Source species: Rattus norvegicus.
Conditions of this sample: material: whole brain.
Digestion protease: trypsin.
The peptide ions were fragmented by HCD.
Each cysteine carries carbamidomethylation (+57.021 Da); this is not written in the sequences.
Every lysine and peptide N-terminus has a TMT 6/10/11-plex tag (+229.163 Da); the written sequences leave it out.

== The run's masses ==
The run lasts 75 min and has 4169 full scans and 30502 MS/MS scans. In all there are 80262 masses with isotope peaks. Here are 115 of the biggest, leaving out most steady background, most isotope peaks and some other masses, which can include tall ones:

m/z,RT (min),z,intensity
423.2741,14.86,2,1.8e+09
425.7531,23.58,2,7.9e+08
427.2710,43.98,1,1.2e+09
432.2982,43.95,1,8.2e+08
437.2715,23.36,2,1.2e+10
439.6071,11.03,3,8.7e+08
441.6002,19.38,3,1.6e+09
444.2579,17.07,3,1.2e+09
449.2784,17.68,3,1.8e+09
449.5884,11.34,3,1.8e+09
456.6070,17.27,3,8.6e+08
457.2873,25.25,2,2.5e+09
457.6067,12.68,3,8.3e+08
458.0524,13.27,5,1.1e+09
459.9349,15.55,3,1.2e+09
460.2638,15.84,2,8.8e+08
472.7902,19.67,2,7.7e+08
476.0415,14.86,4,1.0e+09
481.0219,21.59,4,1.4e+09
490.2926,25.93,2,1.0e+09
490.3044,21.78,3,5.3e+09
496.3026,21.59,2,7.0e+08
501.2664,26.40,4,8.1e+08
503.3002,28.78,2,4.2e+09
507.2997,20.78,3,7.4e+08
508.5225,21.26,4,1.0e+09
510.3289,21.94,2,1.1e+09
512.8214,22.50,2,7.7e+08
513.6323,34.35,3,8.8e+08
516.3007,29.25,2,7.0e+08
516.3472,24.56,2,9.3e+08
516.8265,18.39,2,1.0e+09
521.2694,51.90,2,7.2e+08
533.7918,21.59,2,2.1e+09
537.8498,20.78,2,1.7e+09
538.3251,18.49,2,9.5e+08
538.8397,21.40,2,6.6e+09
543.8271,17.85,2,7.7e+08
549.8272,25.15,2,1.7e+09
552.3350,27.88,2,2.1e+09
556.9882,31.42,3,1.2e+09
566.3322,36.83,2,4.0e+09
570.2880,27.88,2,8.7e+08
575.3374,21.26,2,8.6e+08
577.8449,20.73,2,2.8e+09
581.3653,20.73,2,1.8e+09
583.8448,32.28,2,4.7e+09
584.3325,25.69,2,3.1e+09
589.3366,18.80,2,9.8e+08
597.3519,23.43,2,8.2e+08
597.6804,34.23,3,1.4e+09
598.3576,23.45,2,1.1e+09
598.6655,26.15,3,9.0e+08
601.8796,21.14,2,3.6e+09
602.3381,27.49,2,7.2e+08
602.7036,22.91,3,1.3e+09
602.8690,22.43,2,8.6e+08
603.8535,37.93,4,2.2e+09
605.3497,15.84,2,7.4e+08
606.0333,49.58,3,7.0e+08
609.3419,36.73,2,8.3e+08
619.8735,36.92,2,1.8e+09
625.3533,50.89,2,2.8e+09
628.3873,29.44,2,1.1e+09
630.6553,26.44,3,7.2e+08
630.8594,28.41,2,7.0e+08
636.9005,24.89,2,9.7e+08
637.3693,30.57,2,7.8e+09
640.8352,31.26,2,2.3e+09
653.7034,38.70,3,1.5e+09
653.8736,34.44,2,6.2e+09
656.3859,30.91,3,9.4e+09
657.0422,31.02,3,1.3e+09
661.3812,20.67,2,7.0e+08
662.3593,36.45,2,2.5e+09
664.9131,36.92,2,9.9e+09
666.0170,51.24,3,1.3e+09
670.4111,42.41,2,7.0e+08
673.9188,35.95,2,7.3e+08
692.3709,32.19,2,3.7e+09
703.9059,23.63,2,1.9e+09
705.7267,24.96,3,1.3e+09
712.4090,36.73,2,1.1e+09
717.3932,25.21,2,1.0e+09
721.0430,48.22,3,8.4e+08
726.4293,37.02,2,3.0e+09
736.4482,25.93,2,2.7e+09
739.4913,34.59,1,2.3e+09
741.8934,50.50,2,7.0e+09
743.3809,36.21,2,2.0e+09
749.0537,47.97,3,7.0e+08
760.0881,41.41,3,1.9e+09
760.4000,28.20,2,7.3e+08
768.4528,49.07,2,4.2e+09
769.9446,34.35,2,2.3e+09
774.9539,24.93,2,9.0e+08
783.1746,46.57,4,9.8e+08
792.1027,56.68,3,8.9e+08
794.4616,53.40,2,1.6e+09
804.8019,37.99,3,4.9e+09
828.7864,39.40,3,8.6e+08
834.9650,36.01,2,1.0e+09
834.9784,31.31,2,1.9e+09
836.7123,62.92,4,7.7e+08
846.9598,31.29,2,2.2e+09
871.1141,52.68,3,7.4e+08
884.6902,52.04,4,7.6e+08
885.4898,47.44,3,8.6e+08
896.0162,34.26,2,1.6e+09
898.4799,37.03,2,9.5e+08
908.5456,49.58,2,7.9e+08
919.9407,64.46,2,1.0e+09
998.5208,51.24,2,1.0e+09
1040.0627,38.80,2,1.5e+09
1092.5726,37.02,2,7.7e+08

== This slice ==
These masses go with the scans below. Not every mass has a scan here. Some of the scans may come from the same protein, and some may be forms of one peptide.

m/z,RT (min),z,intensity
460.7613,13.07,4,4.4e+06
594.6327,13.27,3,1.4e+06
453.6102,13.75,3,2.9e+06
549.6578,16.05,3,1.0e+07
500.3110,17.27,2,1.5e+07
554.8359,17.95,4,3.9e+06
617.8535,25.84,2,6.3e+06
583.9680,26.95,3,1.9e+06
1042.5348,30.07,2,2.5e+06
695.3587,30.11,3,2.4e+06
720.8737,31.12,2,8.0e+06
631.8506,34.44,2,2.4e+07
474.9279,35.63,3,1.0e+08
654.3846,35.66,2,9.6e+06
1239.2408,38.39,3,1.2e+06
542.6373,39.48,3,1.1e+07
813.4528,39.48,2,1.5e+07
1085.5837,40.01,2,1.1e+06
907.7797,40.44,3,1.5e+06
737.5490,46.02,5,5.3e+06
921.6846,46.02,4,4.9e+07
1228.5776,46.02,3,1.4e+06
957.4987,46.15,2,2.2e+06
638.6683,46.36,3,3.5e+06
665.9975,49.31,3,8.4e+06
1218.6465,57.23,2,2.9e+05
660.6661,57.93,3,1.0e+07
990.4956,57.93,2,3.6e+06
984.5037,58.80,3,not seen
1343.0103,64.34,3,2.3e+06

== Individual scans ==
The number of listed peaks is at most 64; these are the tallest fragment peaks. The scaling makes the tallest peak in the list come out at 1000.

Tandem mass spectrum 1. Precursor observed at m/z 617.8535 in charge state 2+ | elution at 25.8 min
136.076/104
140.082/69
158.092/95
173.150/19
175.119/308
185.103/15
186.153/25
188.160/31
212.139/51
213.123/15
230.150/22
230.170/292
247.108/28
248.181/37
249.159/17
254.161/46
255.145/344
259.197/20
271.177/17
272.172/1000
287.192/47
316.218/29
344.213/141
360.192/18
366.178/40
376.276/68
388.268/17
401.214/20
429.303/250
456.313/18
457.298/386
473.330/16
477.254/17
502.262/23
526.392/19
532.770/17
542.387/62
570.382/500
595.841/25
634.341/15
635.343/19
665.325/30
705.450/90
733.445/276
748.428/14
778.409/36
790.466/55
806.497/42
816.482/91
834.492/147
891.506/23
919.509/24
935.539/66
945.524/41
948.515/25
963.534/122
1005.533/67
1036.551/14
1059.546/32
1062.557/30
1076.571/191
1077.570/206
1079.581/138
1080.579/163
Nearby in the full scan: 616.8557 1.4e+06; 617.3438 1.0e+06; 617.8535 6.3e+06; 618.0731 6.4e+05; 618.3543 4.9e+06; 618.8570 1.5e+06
Assignments:
175.119 y(1)
272.172 y(2)
401.214 y(3)
502.262 y(4)
665.325 y(5)
778.409 y(6)
948.515 y(8)
287.192 b(1)
344.213 b(2)
457.298 b(3)
570.382 b(4)
733.445 b(5)
834.492 b(6)
963.534 b(7)
158.092 y(1)-NH3
254.161 y(2)-H2O
255.145 y(2)-NH3
816.482 b(6)-H2O
945.524 b(7)-H2O
259.197 a(1)
316.218 a(2)
429.303 a(3)
542.387 a(4)
705.450 a(5)
806.497 a(6)
935.539 a(7)
136.076 imm Y
230.170 cleaved tag
Sequence: GGILYTEPR - high

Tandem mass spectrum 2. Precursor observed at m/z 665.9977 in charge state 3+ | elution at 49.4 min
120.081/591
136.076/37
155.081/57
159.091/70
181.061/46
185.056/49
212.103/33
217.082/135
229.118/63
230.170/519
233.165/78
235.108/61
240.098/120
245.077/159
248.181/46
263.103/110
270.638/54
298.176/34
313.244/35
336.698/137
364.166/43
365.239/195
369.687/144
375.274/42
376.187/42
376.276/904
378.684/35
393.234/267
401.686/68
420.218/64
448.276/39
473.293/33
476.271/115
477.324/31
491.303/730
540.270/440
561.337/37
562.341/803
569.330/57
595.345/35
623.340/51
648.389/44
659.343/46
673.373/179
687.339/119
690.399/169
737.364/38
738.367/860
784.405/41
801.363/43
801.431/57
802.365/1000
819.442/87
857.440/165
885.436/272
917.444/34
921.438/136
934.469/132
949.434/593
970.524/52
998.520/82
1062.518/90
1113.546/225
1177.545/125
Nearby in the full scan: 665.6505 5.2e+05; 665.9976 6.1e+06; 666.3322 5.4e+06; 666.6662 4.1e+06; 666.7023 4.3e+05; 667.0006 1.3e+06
Assignments:
376.276 y(1)
491.303 y(2)
562.341 y(3)
690.399 y(4)
819.442 y(5)
934.469 y(6)
393.234 b(1)
540.270 b(2)
687.339 b(3)
802.365 b(4)
949.434 b(5)
1062.518 b(6)
1177.545 b(7)
473.293 y(2)-H2O
673.373 y(4)-NH3
336.698 y(4)-H2O++
801.431 y(5)-H2O
917.444 y(6)-NH3
476.271 b(2)-CH4SO
623.340 b(3)-CH4SO
738.367 b(4)-CH4SO
885.436 b(5)-CH4SO
998.520 b(6)-CH4SO
1113.546 b(7)-CH4SO
365.239 a(1)
659.343 a(3)
921.438 a(5)
217.082 internal DE-CO
229.118 internal LD
235.108 internal FD-CO
245.077 internal DE
263.103 internal FD
376.187 internal DFL
120.081 imm F
136.076 imm Y
230.170 cleaved tag
Sequence: YM(ox)FDFLDEQADK - high

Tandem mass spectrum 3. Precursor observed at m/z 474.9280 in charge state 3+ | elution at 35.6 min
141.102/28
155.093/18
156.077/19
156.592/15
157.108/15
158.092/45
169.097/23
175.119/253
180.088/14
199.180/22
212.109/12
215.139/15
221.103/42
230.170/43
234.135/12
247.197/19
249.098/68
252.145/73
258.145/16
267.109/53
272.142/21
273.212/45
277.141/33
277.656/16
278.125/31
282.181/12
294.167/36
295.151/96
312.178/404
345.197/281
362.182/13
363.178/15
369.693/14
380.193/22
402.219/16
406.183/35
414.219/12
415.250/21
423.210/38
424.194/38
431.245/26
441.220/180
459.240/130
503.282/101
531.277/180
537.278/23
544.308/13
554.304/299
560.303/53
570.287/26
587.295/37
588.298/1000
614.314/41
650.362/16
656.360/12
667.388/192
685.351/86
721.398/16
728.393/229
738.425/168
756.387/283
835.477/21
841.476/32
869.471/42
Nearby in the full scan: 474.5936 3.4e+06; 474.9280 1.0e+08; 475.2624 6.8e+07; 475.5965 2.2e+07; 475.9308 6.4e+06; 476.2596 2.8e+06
Assignments:
175.119 y(1)
312.178 y(2)
156.592 y(2)++
441.220 y(3)
554.304 y(4)
277.656 y(4)++
667.388 y(5)
738.425 y(6)
835.477 y(7)
345.197 b(1)
531.277 b(2)
588.298 b(3)
685.351 b(4)
756.387 b(5)
869.471 b(6)
157.108 y(1)-H2O
158.092 y(1)-NH3
294.167 y(2)-H2O
295.151 y(2)-NH3
423.210 y(3)-H2O
424.194 y(3)-NH3
212.109 y(3)-H2O++
537.278 y(4)-NH3
650.362 y(5)-NH3
721.398 y(6)-NH3
570.287 b(3)-H2O
503.282 a(2)
560.303 a(3)
728.393 a(5)
841.476 a(6)
141.102 internal PA-CO
169.097 internal PA
249.098 internal EH-H2O
267.109 internal EH
282.181 internal PAL
362.182 internal LEH-H2O
380.193 internal LEH
230.170 cleaved tag
Sequence: DWGPALLEHR - high

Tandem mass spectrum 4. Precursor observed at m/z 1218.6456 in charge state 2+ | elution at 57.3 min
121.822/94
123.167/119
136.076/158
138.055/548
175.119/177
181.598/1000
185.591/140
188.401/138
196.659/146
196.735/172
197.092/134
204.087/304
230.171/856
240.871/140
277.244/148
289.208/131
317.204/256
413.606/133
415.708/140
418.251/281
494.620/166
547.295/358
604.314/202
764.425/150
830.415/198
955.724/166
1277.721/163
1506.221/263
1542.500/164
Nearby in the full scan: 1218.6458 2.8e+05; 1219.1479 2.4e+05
Assignments:
175.119 y(1)
1277.721 y(12)
317.204 b(1)
418.251 b(2)
547.295 b(3)
604.314 b(4)
830.415 b(6)
289.208 a(1)
136.076 imm Y
230.171 cleaved tag
Sequence: STEGPETVEGTYNTVLLAIGR - fairly high

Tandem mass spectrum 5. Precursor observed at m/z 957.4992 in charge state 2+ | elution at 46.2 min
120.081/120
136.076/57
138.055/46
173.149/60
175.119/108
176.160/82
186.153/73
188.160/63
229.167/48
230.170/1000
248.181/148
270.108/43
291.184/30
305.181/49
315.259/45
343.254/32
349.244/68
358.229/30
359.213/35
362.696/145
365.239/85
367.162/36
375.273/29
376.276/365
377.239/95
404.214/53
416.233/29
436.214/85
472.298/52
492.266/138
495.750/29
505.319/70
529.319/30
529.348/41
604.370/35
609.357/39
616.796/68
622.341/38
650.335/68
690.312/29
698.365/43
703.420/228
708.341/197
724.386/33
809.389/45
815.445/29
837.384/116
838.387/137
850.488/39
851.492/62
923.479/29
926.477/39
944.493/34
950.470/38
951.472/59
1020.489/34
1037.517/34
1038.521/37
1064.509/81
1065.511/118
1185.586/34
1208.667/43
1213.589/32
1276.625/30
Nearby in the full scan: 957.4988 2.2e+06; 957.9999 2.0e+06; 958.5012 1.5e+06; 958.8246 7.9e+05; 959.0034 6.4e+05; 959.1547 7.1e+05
Assignments:
376.276 y(1)
505.319 y(2)
703.420 y(4)
850.488 y(5)
377.239 b(1)
492.266 b(2)
708.341 b(4)
837.384 b(5)
950.470 b(6)
1064.509 b(7)
349.244 a(1)
809.389 a(5)
120.081 imm F
230.170 cleaved tag
Sequence: FDTDELNFPTEK - high

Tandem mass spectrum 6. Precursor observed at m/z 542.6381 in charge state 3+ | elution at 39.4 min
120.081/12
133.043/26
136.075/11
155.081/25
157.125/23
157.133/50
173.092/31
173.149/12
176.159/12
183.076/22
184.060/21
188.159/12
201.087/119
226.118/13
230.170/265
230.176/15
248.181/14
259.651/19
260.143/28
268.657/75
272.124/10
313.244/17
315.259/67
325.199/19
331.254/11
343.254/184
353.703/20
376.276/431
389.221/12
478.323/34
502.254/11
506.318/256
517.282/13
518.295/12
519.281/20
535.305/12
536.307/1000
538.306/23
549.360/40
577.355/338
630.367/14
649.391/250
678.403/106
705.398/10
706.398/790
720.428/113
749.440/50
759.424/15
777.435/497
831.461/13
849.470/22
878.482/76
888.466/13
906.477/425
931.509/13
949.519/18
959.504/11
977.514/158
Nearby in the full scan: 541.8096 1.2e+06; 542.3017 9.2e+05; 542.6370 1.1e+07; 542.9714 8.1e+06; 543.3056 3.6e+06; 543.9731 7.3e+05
Assignments:
376.276 y(1)
536.307 y(2)
268.657 y(2)++
649.391 y(3)
325.199 y(3)++
720.428 y(4)
849.470 y(5)
343.254 b(1)
506.318 b(2)
577.355 b(3)
706.398 b(4)
777.435 b(5)
906.477 b(6)
977.514 b(7)
518.295 y(2)-H2O
519.281 y(2)-NH3
260.143 y(2)-NH3++
831.461 y(5)-H2O
759.424 b(5)-H2O
888.466 b(6)-H2O
959.504 b(7)-H2O
315.259 a(1)
478.323 a(2)
549.360 a(3)
678.403 a(4)
749.440 a(5)
878.482 a(6)
949.519 a(7)
173.092 internal AE-CO
183.076 internal AE-H2O
201.087 internal AE
272.124 internal AEA
133.043 imm C(cam)
136.075 imm Y
230.170 cleaved tag
Sequence: LYAEAEALCK - high

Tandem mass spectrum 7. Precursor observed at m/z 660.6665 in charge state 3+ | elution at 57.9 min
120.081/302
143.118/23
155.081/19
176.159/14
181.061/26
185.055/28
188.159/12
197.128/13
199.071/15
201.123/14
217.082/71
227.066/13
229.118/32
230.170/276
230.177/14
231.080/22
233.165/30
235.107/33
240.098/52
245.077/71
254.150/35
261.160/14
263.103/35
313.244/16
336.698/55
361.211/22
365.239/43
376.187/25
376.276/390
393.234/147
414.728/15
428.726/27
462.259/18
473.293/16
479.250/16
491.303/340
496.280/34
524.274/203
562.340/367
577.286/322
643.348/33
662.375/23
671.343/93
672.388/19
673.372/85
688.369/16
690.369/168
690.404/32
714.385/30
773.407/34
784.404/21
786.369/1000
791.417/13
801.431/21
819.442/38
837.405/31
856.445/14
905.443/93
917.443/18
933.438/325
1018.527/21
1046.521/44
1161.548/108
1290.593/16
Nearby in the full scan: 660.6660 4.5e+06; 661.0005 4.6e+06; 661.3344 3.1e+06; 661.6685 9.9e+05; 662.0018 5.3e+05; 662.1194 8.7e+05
Against scan 2, this peptide measures about 15.99 Da lighter. Recurring here: scan 2's b(1), y(1), y(2), y(3), y(4) and y(5). Shifted by that mass: scan 2's b(2) to 524.274, b(3) to 671.343, b(4) to 786.369, b(5) to 933.438, b(6) to 1046.521.
Assignments:
376.276 y(1)
491.303 y(2)
562.340 y(3)
690.404 y(4)
819.442 y(5)
393.234 b(1)
524.274 b(2)
671.343 b(3)
786.369 b(4)
933.438 b(5)
1046.521 b(6)
1161.548 b(7)
1290.593 b(8)
473.293 y(2)-H2O
672.388 y(4)-H2O
673.372 y(4)-NH3
336.698 y(4)-H2O++
801.431 y(5)-H2O
917.443 y(6)-NH3
365.239 a(1)
496.280 a(2)
643.348 a(3)
905.443 a(5)
1018.527 a(6)
201.123 internal LD-CO
217.082 internal DE-CO
227.066 internal DE-H2O
229.118 internal LD
233.165 internal FL-CO
235.107 internal FD-CO
245.077 internal DE
261.160 internal FL
263.103 internal FD
376.187 internal DFL
120.081 imm F
230.170 cleaved tag
Sequence: YMFDFLDEQADK - high

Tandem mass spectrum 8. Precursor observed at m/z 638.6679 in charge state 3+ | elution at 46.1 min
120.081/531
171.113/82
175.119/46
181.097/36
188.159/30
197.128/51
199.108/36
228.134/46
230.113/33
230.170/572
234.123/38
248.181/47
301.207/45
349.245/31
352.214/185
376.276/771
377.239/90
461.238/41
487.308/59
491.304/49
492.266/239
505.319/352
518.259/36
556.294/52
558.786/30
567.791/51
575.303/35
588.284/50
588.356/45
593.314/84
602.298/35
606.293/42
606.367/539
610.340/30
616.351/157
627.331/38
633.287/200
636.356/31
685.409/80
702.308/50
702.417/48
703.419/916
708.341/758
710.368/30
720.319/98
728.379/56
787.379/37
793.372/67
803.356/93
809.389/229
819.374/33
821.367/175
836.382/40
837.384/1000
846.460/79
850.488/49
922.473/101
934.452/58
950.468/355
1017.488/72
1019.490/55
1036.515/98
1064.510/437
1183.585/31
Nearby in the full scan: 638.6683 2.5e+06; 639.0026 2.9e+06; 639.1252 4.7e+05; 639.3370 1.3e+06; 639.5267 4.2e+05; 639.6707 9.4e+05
The same neutral mass as scan 5, at another charge and at about the same time. The peaks in common include scan 5's b(4), b(5), b(6), b(7), y(1), y(2), y(4) and y(5).
Assignments:
376.276 y(1)
505.319 y(2)
606.367 y(3)
703.419 y(4)
352.214 y(4)++
850.488 y(5)
377.239 b(1)
492.266 b(2)
593.314 b(3)
708.341 b(4)
837.384 b(5)
950.468 b(6)
1064.510 b(7)
487.308 y(2)-H2O
588.356 y(3)-H2O
685.409 y(4)-H2O
575.303 b(3)-H2O
819.374 b(5)-H2O
349.245 a(1)
809.389 a(5)
922.473 a(6)
1036.515 a(7)
171.113 internal PT-CO
181.097 internal PT-H2O
199.108 internal PT
228.134 internal LN
120.081 imm F
230.170 cleaved tag
Sequence: FDTDELNFPTEK - high

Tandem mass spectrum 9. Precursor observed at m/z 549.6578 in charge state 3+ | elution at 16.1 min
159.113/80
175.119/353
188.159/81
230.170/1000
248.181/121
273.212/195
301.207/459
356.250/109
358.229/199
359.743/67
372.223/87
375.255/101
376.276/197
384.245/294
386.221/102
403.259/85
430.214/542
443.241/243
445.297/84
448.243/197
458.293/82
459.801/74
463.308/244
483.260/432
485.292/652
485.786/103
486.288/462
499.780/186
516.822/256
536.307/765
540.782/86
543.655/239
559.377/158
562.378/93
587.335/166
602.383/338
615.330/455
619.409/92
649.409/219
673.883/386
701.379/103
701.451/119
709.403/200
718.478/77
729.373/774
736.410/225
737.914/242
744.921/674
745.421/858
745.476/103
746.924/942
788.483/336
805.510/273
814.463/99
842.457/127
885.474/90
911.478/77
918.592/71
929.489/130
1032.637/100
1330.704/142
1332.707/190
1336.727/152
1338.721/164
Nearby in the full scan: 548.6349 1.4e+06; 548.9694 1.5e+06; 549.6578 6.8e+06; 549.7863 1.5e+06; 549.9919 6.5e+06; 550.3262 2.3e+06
Assignments:
175.119 y(1)
619.409 y(3)
718.478 y(4)
359.743 y(4)++
805.510 y(5)
403.259 y(5)++
918.592 y(6)
459.801 y(6)++
1032.637 y(7)
516.822 y(7)++
673.883 y(10)++
301.207 b(1)
358.229 b(2)
486.288 b(3)
615.330 b(4)
729.373 b(5)
842.457 b(6)
929.489 b(7)
602.383 y(3)-NH3
701.451 y(4)-NH3
788.483 y(5)-NH3
911.478 b(7)-H2O
273.212 a(1)
458.293 a(3)
587.335 a(4)
701.379 a(5)
814.463 a(6)
543.655 p-H2O+++
230.170 cleaved tag
Sequence: AGQENISVSKR - high

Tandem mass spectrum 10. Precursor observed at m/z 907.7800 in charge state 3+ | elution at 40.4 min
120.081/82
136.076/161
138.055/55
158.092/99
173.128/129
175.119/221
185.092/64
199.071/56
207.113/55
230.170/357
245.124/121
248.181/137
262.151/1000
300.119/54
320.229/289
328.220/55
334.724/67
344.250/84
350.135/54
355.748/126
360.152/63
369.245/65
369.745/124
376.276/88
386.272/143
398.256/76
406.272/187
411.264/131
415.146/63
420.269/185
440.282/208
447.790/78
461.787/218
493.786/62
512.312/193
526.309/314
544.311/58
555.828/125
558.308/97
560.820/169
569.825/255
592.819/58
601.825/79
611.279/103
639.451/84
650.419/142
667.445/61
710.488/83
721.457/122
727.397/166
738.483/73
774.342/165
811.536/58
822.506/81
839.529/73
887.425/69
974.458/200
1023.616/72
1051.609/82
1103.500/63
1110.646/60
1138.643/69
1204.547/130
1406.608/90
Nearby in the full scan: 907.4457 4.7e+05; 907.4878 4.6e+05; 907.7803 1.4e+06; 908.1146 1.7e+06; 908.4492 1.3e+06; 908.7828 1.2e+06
Assignments:
175.119 y(1)
262.151 y(2)
611.279 y(5)
774.342 y(6)
887.425 y(7)
974.458 y(8)
1103.500 y(9)
1204.547 y(10)
1406.608 y(12)
386.272 b(1)
667.445 b(4)
738.483 b(5)
369.745 b(5)++
839.529 b(6)
420.269 b(6)++
493.786 b(7)++
558.308 b(8)++
601.825 b(9)++
158.092 y(1)-NH3
245.124 y(2)-NH3
360.152 y(3)-NH3
440.282 b(2)-NH3
650.419 b(4)-NH3
721.457 b(5)-NH3
822.506 b(6)-NH3
411.264 b(6)-H2O++
1051.609 b(8)-CH4SO
1138.643 b(9)-CH4SO
592.819 b(9)-H2O++
639.451 a(4)
710.488 a(5)
811.536 a(6)
350.135 internal SFD
120.081 imm F
136.076 imm Y
230.170 cleaved tag
Sequence: RAPLATM(ox)ESLSDTESLYSFDSR - high

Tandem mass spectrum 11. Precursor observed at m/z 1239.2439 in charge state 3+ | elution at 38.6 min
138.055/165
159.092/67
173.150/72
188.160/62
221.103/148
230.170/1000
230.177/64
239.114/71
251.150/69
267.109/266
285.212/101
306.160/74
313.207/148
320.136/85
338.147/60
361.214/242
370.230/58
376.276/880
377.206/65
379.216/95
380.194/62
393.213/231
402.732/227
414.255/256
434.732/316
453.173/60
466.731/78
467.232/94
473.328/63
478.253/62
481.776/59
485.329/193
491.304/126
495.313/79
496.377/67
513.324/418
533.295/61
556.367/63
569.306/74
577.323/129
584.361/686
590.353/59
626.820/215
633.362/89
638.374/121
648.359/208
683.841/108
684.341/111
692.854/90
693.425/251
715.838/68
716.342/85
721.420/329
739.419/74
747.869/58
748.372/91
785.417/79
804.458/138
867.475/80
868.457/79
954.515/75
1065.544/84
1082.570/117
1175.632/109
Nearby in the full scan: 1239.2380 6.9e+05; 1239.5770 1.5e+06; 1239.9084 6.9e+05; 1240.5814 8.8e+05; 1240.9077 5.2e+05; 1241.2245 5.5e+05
Assignments:
376.276 y(1)
491.304 y(2)
638.374 y(3)
739.419 y(4)
867.475 y(6)
954.515 y(7)
1082.570 y(8)
377.206 b(1)
478.253 b(2)
577.323 b(3)
648.359 b(4)
785.417 b(5)
393.213 b(5)++
466.731 b(6)++
1065.544 y(8)-NH3
414.255 b(2)-CH4SO
513.324 b(3)-CH4SO
584.361 b(4)-CH4SO
721.420 b(5)-CH4SO
868.457 b(6)-CH4SO
320.136 internal HEA-H2O
338.147 internal HEA
380.194 internal IHE
453.173 internal HEAD
159.092 imm W
230.170 cleaved tag
Sequence: M(ox)TVAHM(ox)WFDNQIHEADTTEDQSGATFDK - fairly high

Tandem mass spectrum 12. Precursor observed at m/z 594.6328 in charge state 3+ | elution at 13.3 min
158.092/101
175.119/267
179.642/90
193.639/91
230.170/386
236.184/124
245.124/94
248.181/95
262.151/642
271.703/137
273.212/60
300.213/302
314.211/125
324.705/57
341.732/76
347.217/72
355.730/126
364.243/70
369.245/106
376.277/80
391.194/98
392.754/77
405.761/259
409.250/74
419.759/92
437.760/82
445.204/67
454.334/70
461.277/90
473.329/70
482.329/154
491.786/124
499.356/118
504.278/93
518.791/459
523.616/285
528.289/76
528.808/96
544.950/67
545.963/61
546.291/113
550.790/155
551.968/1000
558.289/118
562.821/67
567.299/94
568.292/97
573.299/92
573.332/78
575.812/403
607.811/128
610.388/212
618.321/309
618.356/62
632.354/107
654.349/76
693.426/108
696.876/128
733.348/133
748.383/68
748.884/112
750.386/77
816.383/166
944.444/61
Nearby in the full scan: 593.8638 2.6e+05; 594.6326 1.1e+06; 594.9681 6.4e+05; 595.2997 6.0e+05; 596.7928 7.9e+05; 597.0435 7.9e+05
Assignments:
175.119 y(1)
262.151 y(2)
391.194 y(3)
504.278 y(4)
618.321 y(5)
733.348 y(6)
193.639 b(1)++
499.356 b(2)
314.211 b(3)++
158.092 y(1)-NH3
245.124 y(2)-NH3
816.383 y(7)-CH4SO
944.444 y(8)-CH4SO
482.329 b(2)-NH3
610.388 b(3)-NH3
573.299 p-CH4SO+++
230.170 cleaved tag
Sequence: RLQM(ox)QM(ox)DNLESR - high

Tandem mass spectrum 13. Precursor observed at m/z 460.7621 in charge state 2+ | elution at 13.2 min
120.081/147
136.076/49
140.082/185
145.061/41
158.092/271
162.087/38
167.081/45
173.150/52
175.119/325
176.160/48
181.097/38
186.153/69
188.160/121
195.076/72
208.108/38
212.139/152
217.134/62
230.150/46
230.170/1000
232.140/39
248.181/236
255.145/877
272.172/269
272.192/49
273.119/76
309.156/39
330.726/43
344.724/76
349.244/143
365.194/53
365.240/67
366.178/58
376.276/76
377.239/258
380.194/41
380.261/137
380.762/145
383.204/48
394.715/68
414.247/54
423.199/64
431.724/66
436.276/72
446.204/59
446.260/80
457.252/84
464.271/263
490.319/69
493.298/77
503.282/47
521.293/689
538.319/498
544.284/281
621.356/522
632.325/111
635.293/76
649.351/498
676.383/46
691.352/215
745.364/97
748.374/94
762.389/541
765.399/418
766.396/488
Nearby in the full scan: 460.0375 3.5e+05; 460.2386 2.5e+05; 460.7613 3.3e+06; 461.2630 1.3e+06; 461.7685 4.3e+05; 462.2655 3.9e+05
Assignments: none
Sequence: unidentified

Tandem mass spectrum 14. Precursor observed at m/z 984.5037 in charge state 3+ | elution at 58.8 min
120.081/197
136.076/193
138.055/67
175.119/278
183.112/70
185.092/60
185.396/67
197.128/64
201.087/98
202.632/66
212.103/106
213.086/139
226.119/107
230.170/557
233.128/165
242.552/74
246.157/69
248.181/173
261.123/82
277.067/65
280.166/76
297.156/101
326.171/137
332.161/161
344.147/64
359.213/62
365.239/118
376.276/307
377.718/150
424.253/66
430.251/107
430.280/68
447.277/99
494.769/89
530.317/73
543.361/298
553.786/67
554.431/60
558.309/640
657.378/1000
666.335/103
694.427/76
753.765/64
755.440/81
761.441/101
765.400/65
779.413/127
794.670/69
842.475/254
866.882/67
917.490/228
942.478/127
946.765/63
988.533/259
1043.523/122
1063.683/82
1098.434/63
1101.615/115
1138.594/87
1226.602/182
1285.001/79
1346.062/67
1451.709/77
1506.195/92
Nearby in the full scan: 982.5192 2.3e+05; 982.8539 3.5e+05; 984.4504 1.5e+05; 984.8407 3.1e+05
Assignments:
175.119 y(1)
246.157 y(2)
430.280 y(4)
543.361 y(5)
755.440 y(7)
842.475 y(8)
359.213 b(1)
430.251 b(2)
558.309 b(3)
657.378 b(4)
917.490 b(6)
988.533 b(7)
1101.615 b(8)
1226.602 y(12)-CH4SO
530.317 a(3)
185.092 internal SP
197.128 internal VP
213.086 internal PD
233.128 internal PY-CO
261.123 internal PY
326.171 internal PDL
332.161 internal PYA
120.081 imm F
136.076 imm Y
230.170 cleaved tag
Sequence: EAQVPYALQTFAIGM(ox)EDSPDLLAAR - high

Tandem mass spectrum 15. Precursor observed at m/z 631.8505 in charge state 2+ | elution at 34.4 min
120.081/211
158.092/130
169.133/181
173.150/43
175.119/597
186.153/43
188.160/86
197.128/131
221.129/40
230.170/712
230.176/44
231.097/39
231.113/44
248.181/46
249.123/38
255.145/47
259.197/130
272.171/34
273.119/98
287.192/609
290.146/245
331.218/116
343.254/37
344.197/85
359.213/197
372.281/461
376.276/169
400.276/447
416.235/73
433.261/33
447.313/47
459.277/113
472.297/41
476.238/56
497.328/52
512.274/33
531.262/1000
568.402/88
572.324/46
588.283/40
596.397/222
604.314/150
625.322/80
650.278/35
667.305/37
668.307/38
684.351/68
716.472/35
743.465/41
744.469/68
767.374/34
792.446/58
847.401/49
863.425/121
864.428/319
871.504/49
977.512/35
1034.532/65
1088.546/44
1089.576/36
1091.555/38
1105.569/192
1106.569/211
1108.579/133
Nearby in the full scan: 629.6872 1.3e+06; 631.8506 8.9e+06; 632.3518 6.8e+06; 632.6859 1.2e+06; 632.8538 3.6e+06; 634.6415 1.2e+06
Assignments:
175.119 y(1)
290.146 y(2)
667.305 y(5)
863.425 y(7)
287.192 b(1)
400.276 b(2)
497.328 b(3)
596.397 b(4)
743.465 b(5)
158.092 y(1)-NH3
273.119 y(2)-NH3
650.278 y(5)-NH3
259.197 a(1)
372.281 a(2)
568.402 a(4)
344.197 internal PVF
120.081 imm F
230.170 cleaved tag
Sequence: GIPVFTEDR - high

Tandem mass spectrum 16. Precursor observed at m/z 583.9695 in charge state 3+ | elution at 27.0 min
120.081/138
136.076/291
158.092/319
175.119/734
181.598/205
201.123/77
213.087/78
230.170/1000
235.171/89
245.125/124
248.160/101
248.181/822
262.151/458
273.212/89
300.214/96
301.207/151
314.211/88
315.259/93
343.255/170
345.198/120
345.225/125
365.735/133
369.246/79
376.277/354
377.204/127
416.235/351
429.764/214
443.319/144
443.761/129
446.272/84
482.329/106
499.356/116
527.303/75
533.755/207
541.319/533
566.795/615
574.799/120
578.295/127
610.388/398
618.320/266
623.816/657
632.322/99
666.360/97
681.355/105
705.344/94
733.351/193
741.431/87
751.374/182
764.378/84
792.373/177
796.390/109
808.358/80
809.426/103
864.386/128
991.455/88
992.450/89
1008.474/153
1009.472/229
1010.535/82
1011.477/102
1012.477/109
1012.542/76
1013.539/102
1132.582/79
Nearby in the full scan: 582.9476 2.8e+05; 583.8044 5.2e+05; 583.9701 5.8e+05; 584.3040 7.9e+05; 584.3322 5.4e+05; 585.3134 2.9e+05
Relative to scan 12, the neutral mass is about 31.99 Da lighter. Recurring here: that scan's b(2), b(3)++, y(1), y(2), y(5) and y(6).
Assignments:
175.119 y(1)
262.151 y(2)
618.320 y(5)
733.351 y(6)
864.386 y(7)
992.450 y(8)
499.356 b(2)
314.211 b(3)++
443.761 b(5)++
1132.582 b(7)
566.795 b(7)++
623.816 b(8)++
158.092 y(1)-NH3
245.125 y(2)-NH3
482.329 b(2)-NH3
610.388 b(3)-NH3
741.431 b(4)-NH3
578.295 p-NH3+++
230.170 cleaved tag
Sequence: RLQMQMDNLESR - high

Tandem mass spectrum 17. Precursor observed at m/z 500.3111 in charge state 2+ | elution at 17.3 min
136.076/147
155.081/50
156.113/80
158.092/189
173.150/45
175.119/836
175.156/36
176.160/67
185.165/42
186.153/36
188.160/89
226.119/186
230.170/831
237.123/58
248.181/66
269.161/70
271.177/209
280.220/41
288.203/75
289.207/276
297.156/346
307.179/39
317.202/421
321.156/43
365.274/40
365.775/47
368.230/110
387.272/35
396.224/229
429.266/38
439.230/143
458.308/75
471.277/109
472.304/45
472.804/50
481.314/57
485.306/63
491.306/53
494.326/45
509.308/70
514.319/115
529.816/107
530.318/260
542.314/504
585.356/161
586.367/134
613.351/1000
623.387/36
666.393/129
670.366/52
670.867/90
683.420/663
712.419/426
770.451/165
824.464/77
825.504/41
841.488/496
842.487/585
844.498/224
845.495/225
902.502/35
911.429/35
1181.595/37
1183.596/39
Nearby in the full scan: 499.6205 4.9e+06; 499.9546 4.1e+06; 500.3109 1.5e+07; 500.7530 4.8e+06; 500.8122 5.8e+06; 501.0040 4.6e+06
Assignments:
175.119 y(1)
288.203 y(2)
387.272 y(3)
458.308 y(4)
586.367 y(6)
683.420 y(7)
317.202 b(1)
471.277 b(3)
542.314 b(4)
613.351 b(5)
712.419 b(6)
825.504 b(7)
158.092 y(1)-NH3
271.177 y(2)-NH3
666.393 y(7)-NH3
289.207 a(1)
514.319 a(4)
585.356 a(5)
491.306 p-H2O++
155.081 internal PG
226.119 internal PGA
297.156 internal PGAA
396.224 internal PGAAV
509.308 internal PGAAVL
230.170 cleaved tag
Sequence: SPGAAVLR - high

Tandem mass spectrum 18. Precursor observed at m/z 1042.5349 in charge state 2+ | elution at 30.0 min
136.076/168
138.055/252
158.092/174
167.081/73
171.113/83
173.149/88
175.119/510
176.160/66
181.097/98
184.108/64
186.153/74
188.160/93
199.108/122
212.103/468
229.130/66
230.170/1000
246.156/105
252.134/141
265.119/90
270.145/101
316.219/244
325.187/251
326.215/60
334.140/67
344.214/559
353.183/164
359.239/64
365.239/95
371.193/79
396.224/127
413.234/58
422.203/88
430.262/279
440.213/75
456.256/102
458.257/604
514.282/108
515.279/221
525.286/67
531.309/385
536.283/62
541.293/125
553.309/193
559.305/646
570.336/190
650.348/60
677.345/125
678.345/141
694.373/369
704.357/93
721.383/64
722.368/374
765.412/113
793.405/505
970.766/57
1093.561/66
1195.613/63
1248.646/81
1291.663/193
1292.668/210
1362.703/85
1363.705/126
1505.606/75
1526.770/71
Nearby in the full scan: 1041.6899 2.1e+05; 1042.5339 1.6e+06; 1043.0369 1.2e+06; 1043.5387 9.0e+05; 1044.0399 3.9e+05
Assignments:
175.119 y(1)
246.156 y(2)
359.239 y(3)
570.336 y(5)
1093.561 y(10)
1291.663 y(12)
1362.703 y(13)
344.214 b(1)
458.257 b(2)
559.305 b(3)
722.368 b(4)
793.405 b(5)
158.092 y(1)-NH3
229.130 y(2)-NH3
456.256 y(4)-NH3
553.309 y(5)-NH3
541.293 b(3)-H2O
704.357 b(4)-H2O
316.219 a(1)
430.262 a(2)
531.309 a(3)
694.373 a(4)
765.412 a(5)
171.113 internal PT-CO
181.097 internal PT-H2O
184.108 internal PN-CO
199.108 internal PT
212.103 internal PN
252.134 internal APT-H2O
265.119 internal TY
270.145 internal APT
325.187 internal PNL
371.193 internal PTAT
396.224 internal PNLA
136.076 imm Y
230.170 cleaved tag
1292.668 y(12) isotope
1363.705 y(13) isotope
Sequence: NNTYAPTATSYTPNLAR - high

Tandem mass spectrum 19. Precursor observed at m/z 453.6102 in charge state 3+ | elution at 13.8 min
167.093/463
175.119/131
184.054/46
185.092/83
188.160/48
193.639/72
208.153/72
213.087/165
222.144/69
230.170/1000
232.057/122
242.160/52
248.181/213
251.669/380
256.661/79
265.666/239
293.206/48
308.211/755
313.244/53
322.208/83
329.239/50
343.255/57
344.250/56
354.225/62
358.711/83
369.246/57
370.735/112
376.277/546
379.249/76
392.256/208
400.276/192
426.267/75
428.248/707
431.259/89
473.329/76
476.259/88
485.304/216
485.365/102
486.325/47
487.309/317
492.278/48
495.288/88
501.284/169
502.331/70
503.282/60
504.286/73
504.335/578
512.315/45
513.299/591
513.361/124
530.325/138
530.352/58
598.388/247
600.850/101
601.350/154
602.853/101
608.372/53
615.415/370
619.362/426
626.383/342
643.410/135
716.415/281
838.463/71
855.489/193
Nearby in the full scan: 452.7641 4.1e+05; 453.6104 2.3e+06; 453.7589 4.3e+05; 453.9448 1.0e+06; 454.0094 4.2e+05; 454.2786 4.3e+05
Assignments:
376.277 y(1)
504.335 y(2)
619.362 y(3)
716.415 y(4)
358.711 y(4)++
193.639 b(1)++
530.325 b(3)
265.666 b(3)++
643.410 b(4)
322.208 b(4)++
370.735 b(5)++
855.489 b(6)
428.248 b(6)++
492.278 b(7)++
486.325 y(2)-H2O
487.309 y(2)-NH3
601.350 y(3)-H2O
426.267 b(2)-NH3
512.315 b(3)-H2O
513.299 b(3)-NH3
256.661 b(3)-H2O++
626.383 b(4)-NH3
838.463 b(6)-NH3
502.331 a(3)
615.415 a(4)
185.092 internal PD-CO
213.087 internal PD
230.170 cleaved tag
Sequence: RGSLPDQK - high

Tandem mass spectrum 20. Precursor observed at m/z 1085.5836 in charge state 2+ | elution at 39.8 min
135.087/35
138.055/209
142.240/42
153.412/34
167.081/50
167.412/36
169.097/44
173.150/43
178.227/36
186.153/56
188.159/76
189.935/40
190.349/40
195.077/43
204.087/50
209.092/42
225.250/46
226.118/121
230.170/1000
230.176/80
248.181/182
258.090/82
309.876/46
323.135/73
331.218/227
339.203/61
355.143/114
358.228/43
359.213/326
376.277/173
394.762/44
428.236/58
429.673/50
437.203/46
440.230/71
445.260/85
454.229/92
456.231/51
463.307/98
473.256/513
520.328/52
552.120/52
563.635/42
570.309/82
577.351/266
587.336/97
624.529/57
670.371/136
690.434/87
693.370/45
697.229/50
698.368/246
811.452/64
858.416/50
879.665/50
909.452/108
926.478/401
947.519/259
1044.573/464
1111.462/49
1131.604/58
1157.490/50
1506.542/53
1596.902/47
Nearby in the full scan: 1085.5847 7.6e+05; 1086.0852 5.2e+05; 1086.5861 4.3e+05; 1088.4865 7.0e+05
Assignments:
376.277 y(1)
463.307 y(2)
520.328 y(3)
577.351 y(4)
690.434 y(5)
947.519 y(7)
1044.573 y(8)
1131.604 y(9)
359.213 b(1)
473.256 b(2)
570.309 b(3)
698.368 b(4)
811.452 b(5)
926.478 b(6)
456.231 b(2)-NH3
909.452 b(6)-NH3
331.218 a(1)
445.260 a(2)
670.371 a(4)
226.118 internal PQ
258.090 internal PC
339.203 internal PQL
355.143 internal PPC
454.229 internal PQLD
230.170 cleaved tag
Sequence: ENPQLDISPPCLGGSK - high

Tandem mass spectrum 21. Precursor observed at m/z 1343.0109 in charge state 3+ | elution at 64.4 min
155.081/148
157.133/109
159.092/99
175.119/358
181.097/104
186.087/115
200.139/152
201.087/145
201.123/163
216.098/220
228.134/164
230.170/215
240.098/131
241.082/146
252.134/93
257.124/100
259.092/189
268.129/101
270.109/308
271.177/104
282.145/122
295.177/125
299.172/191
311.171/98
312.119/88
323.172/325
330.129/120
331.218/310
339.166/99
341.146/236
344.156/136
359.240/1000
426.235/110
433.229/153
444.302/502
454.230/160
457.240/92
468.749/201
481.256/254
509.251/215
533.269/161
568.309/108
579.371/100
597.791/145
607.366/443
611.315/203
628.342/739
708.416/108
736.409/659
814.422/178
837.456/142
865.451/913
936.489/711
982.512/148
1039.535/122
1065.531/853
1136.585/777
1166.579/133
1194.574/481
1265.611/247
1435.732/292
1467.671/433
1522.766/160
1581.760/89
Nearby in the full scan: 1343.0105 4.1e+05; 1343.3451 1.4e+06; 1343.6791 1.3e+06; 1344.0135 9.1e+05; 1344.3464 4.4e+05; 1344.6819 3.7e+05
Assignments:
175.119 y(1)
359.240 y(3)
628.342 y(6)
814.422 y(7)
982.512 y(9)
1039.535 y(10)
1136.585 y(11)
1435.732 y(14)
1522.766 y(15)
331.218 b(1)
444.302 b(2)
607.366 b(3)
736.409 b(4)
865.451 b(5)
936.489 b(6)
1065.531 b(7)
1194.574 b(8)
1265.611 b(9)
1467.671 b(11)
271.177 y(2)-NH3
457.240 y(4)-NH3
611.315 y(6)-NH3
579.371 a(3)
708.416 a(4)
837.456 a(5)
1166.579 a(8)
155.081 internal PG
186.087 internal AN
200.139 internal QV-CO
201.087 internal EA
201.123 internal IS
216.098 internal SQ
228.134 internal QV
241.082 internal EE-H2O
252.134 internal PGP
257.124 internal QQ
259.092 internal EE
270.109 internal PGD
299.172 internal QVA
312.119 internal EEA-H2O
323.172 internal PGPA
330.129 internal EEA
341.146 internal PGDA
344.156 internal SQQ
454.230 internal PTTPG
509.251 internal PGPAW
159.092 imm W
230.170 cleaved tag
Sequence: TLYEEAEEASDISQQVANLAISPTTPGPAWPGDALR - high

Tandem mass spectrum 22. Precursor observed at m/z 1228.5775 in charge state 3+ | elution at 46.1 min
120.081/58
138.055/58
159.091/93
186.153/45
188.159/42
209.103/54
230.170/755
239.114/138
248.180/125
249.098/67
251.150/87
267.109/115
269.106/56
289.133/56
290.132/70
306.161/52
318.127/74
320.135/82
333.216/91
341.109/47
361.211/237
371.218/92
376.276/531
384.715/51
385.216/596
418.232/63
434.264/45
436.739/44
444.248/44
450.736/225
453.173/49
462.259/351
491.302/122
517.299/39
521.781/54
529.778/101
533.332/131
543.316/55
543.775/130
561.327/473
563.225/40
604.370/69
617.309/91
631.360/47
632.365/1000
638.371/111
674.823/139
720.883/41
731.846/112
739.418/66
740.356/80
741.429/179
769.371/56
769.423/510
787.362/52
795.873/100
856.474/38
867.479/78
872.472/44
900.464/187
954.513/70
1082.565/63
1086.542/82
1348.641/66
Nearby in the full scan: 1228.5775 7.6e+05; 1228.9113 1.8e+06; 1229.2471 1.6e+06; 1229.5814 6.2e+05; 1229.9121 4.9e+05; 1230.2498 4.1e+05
Relative to scan 11, this peptide measures about 32.00 Da lighter. The peaks in common include that scan's y(1), y(2), y(3), y(4), y(6), y(7) and y(8). Shifted by that mass, divided by the ion's charge: that scan's b(6)++ to 450.736.
Assignments:
376.276 y(1)
491.302 y(2)
638.371 y(3)
739.418 y(4)
867.479 y(6)
954.513 y(7)
1082.565 y(8)
361.211 b(1)
462.259 b(2)
561.327 b(3)
632.365 b(4)
769.423 b(5)
385.216 b(5)++
900.464 b(6)
450.736 b(6)++
1086.542 b(7)
543.775 b(7)++
617.309 b(8)++
1348.641 b(9)
674.823 b(9)++
731.846 b(10)++
795.873 b(11)++
444.248 b(2)-H2O
543.316 b(3)-H2O
787.362 b(11)-NH3++
333.216 a(1)
434.264 a(2)
533.332 a(3)
604.370 a(4)
741.429 a(5)
872.472 a(6)
209.103 internal AH
239.114 internal HE-CO
249.098 internal HE-H2O
251.150 internal IH
267.109 internal HE
269.106 internal HM
290.132 internal MW-CO
318.127 internal MW
453.173 internal HEAD
563.225 internal WFDN
120.081 imm F
159.091 imm W
230.170 cleaved tag
Sequence: MTVAHMWFDNQIHEADTTEDQSGATFDK - high

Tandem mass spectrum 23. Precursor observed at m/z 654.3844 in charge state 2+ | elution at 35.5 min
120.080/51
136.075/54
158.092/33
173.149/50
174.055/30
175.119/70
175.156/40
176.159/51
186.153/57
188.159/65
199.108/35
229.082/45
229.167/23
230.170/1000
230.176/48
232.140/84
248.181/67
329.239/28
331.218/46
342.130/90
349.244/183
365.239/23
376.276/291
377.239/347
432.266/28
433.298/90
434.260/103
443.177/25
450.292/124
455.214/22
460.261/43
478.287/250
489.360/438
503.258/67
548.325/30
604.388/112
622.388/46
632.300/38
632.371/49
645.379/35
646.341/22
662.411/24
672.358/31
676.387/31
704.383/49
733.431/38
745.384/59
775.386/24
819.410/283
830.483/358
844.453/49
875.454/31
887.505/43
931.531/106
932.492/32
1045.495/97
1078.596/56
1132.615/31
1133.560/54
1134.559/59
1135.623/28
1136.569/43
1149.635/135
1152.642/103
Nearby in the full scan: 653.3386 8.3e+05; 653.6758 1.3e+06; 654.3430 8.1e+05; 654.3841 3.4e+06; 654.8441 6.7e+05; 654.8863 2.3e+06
Assignments:
376.276 y(1)
489.360 y(2)
604.388 y(3)
733.431 y(4)
830.483 y(5)
931.531 y(6)
377.239 b(1)
478.287 b(2)
704.383 b(4)
819.410 b(5)
932.492 b(6)
349.244 a(1)
450.292 a(2)
676.387 a(4)
645.379 p-H2O++
199.108 internal TP
342.130 internal PED
443.177 internal TPED
455.214 internal PEDL
120.080 imm F
230.170 cleaved tag
Sequence: FTPEDLK - high

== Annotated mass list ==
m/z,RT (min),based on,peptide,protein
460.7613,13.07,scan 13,unlabelled,-
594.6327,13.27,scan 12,RLQM(ox)QM(ox)DNLESR,Plxna4
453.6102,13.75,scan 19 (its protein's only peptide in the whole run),RGSLPDQK,Fbxo42 (rests on one peptide)
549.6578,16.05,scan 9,AGQENISVSKR,Atp1a2
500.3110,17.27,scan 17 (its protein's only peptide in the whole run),SPGAAVLR,Amacr (rests on one peptide)
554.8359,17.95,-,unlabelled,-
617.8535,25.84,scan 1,GGILYTEPR,Dagla
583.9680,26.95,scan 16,RLQMQMDNLESR,Plxna4
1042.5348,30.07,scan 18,NNTYAPTATSYTPNLAR,Gabra1
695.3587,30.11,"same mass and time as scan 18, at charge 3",NNTYAPTATSYTPNLAR,Gabra1
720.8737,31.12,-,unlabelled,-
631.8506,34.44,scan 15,GIPVFTEDR,Plxna4
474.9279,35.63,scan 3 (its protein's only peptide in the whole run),DWGPALLEHR,Slc6a9 (rests on one peptide)
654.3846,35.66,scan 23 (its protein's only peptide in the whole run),FTPEDLK,Cep41 (rests on one peptide)
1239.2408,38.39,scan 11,M(ox)TVAHM(ox)WFDNQIHEADTTEDQSGATFDK,Atp1a2
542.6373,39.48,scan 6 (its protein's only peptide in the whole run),LYAEAEALCK,Brox (rests on one peptide)
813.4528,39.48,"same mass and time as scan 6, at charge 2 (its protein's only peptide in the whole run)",LYAEAEALCK,Brox (rests on one peptide)
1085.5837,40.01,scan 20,ENPQLDISPPCLGGSK,Bola1
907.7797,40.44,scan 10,RAPLATM(ox)ESLSDTESLYSFDSR,Dagla
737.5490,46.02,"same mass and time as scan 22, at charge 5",MTVAHMWFDNQIHEADTTEDQSGATFDK,Atp1a2
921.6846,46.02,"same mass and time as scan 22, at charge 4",MTVAHMWFDNQIHEADTTEDQSGATFDK,Atp1a2
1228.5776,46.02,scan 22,MTVAHMWFDNQIHEADTTEDQSGATFDK,Atp1a2
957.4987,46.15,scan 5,FDTDELNFPTEK,Atp1a2
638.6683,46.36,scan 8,FDTDELNFPTEK,Atp1a2
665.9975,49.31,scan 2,YM(ox)FDFLDEQADK,Plxna4
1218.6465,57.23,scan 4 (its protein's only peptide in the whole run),STEGPETVEGTYNTVLLAIGR,Txnrd3 (rests on one peptide)
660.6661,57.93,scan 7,YMFDFLDEQADK,Plxna4
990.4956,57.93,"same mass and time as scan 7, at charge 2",YMFDFLDEQADK,Plxna4
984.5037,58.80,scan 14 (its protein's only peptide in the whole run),EAQVPYALQTFAIGM(ox)EDSPDLLAAR,Asns (rests on one peptide)
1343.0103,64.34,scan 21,TLYEEAEEASDISQQVANLAISPTTPGPAWPGDALR,Ncdn

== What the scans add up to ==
- Scans 1 and 10: 2 peptides of Diacylglycerol lipase-alpha (Dagla, Q5YLM1). These scans cover residues 83-91 and 776-797 of its 1044 residues.
- Scans 2, 7, 12, 15 and 16: 3 peptides of Plexin-A4 (Plxna4, D3ZES7). These scans cover residues 420-428, 1272-1283 and 1714-1725 of its 1893 residues.
- Scans 5, 8, 9, 11 and 22: 3 peptides of Sodium/potassium-transporting ATPase subunit alpha-2 (Atp1a2, P06686). These scans cover residues 384-411, 433-443 and 568-579 of its 1020 residues.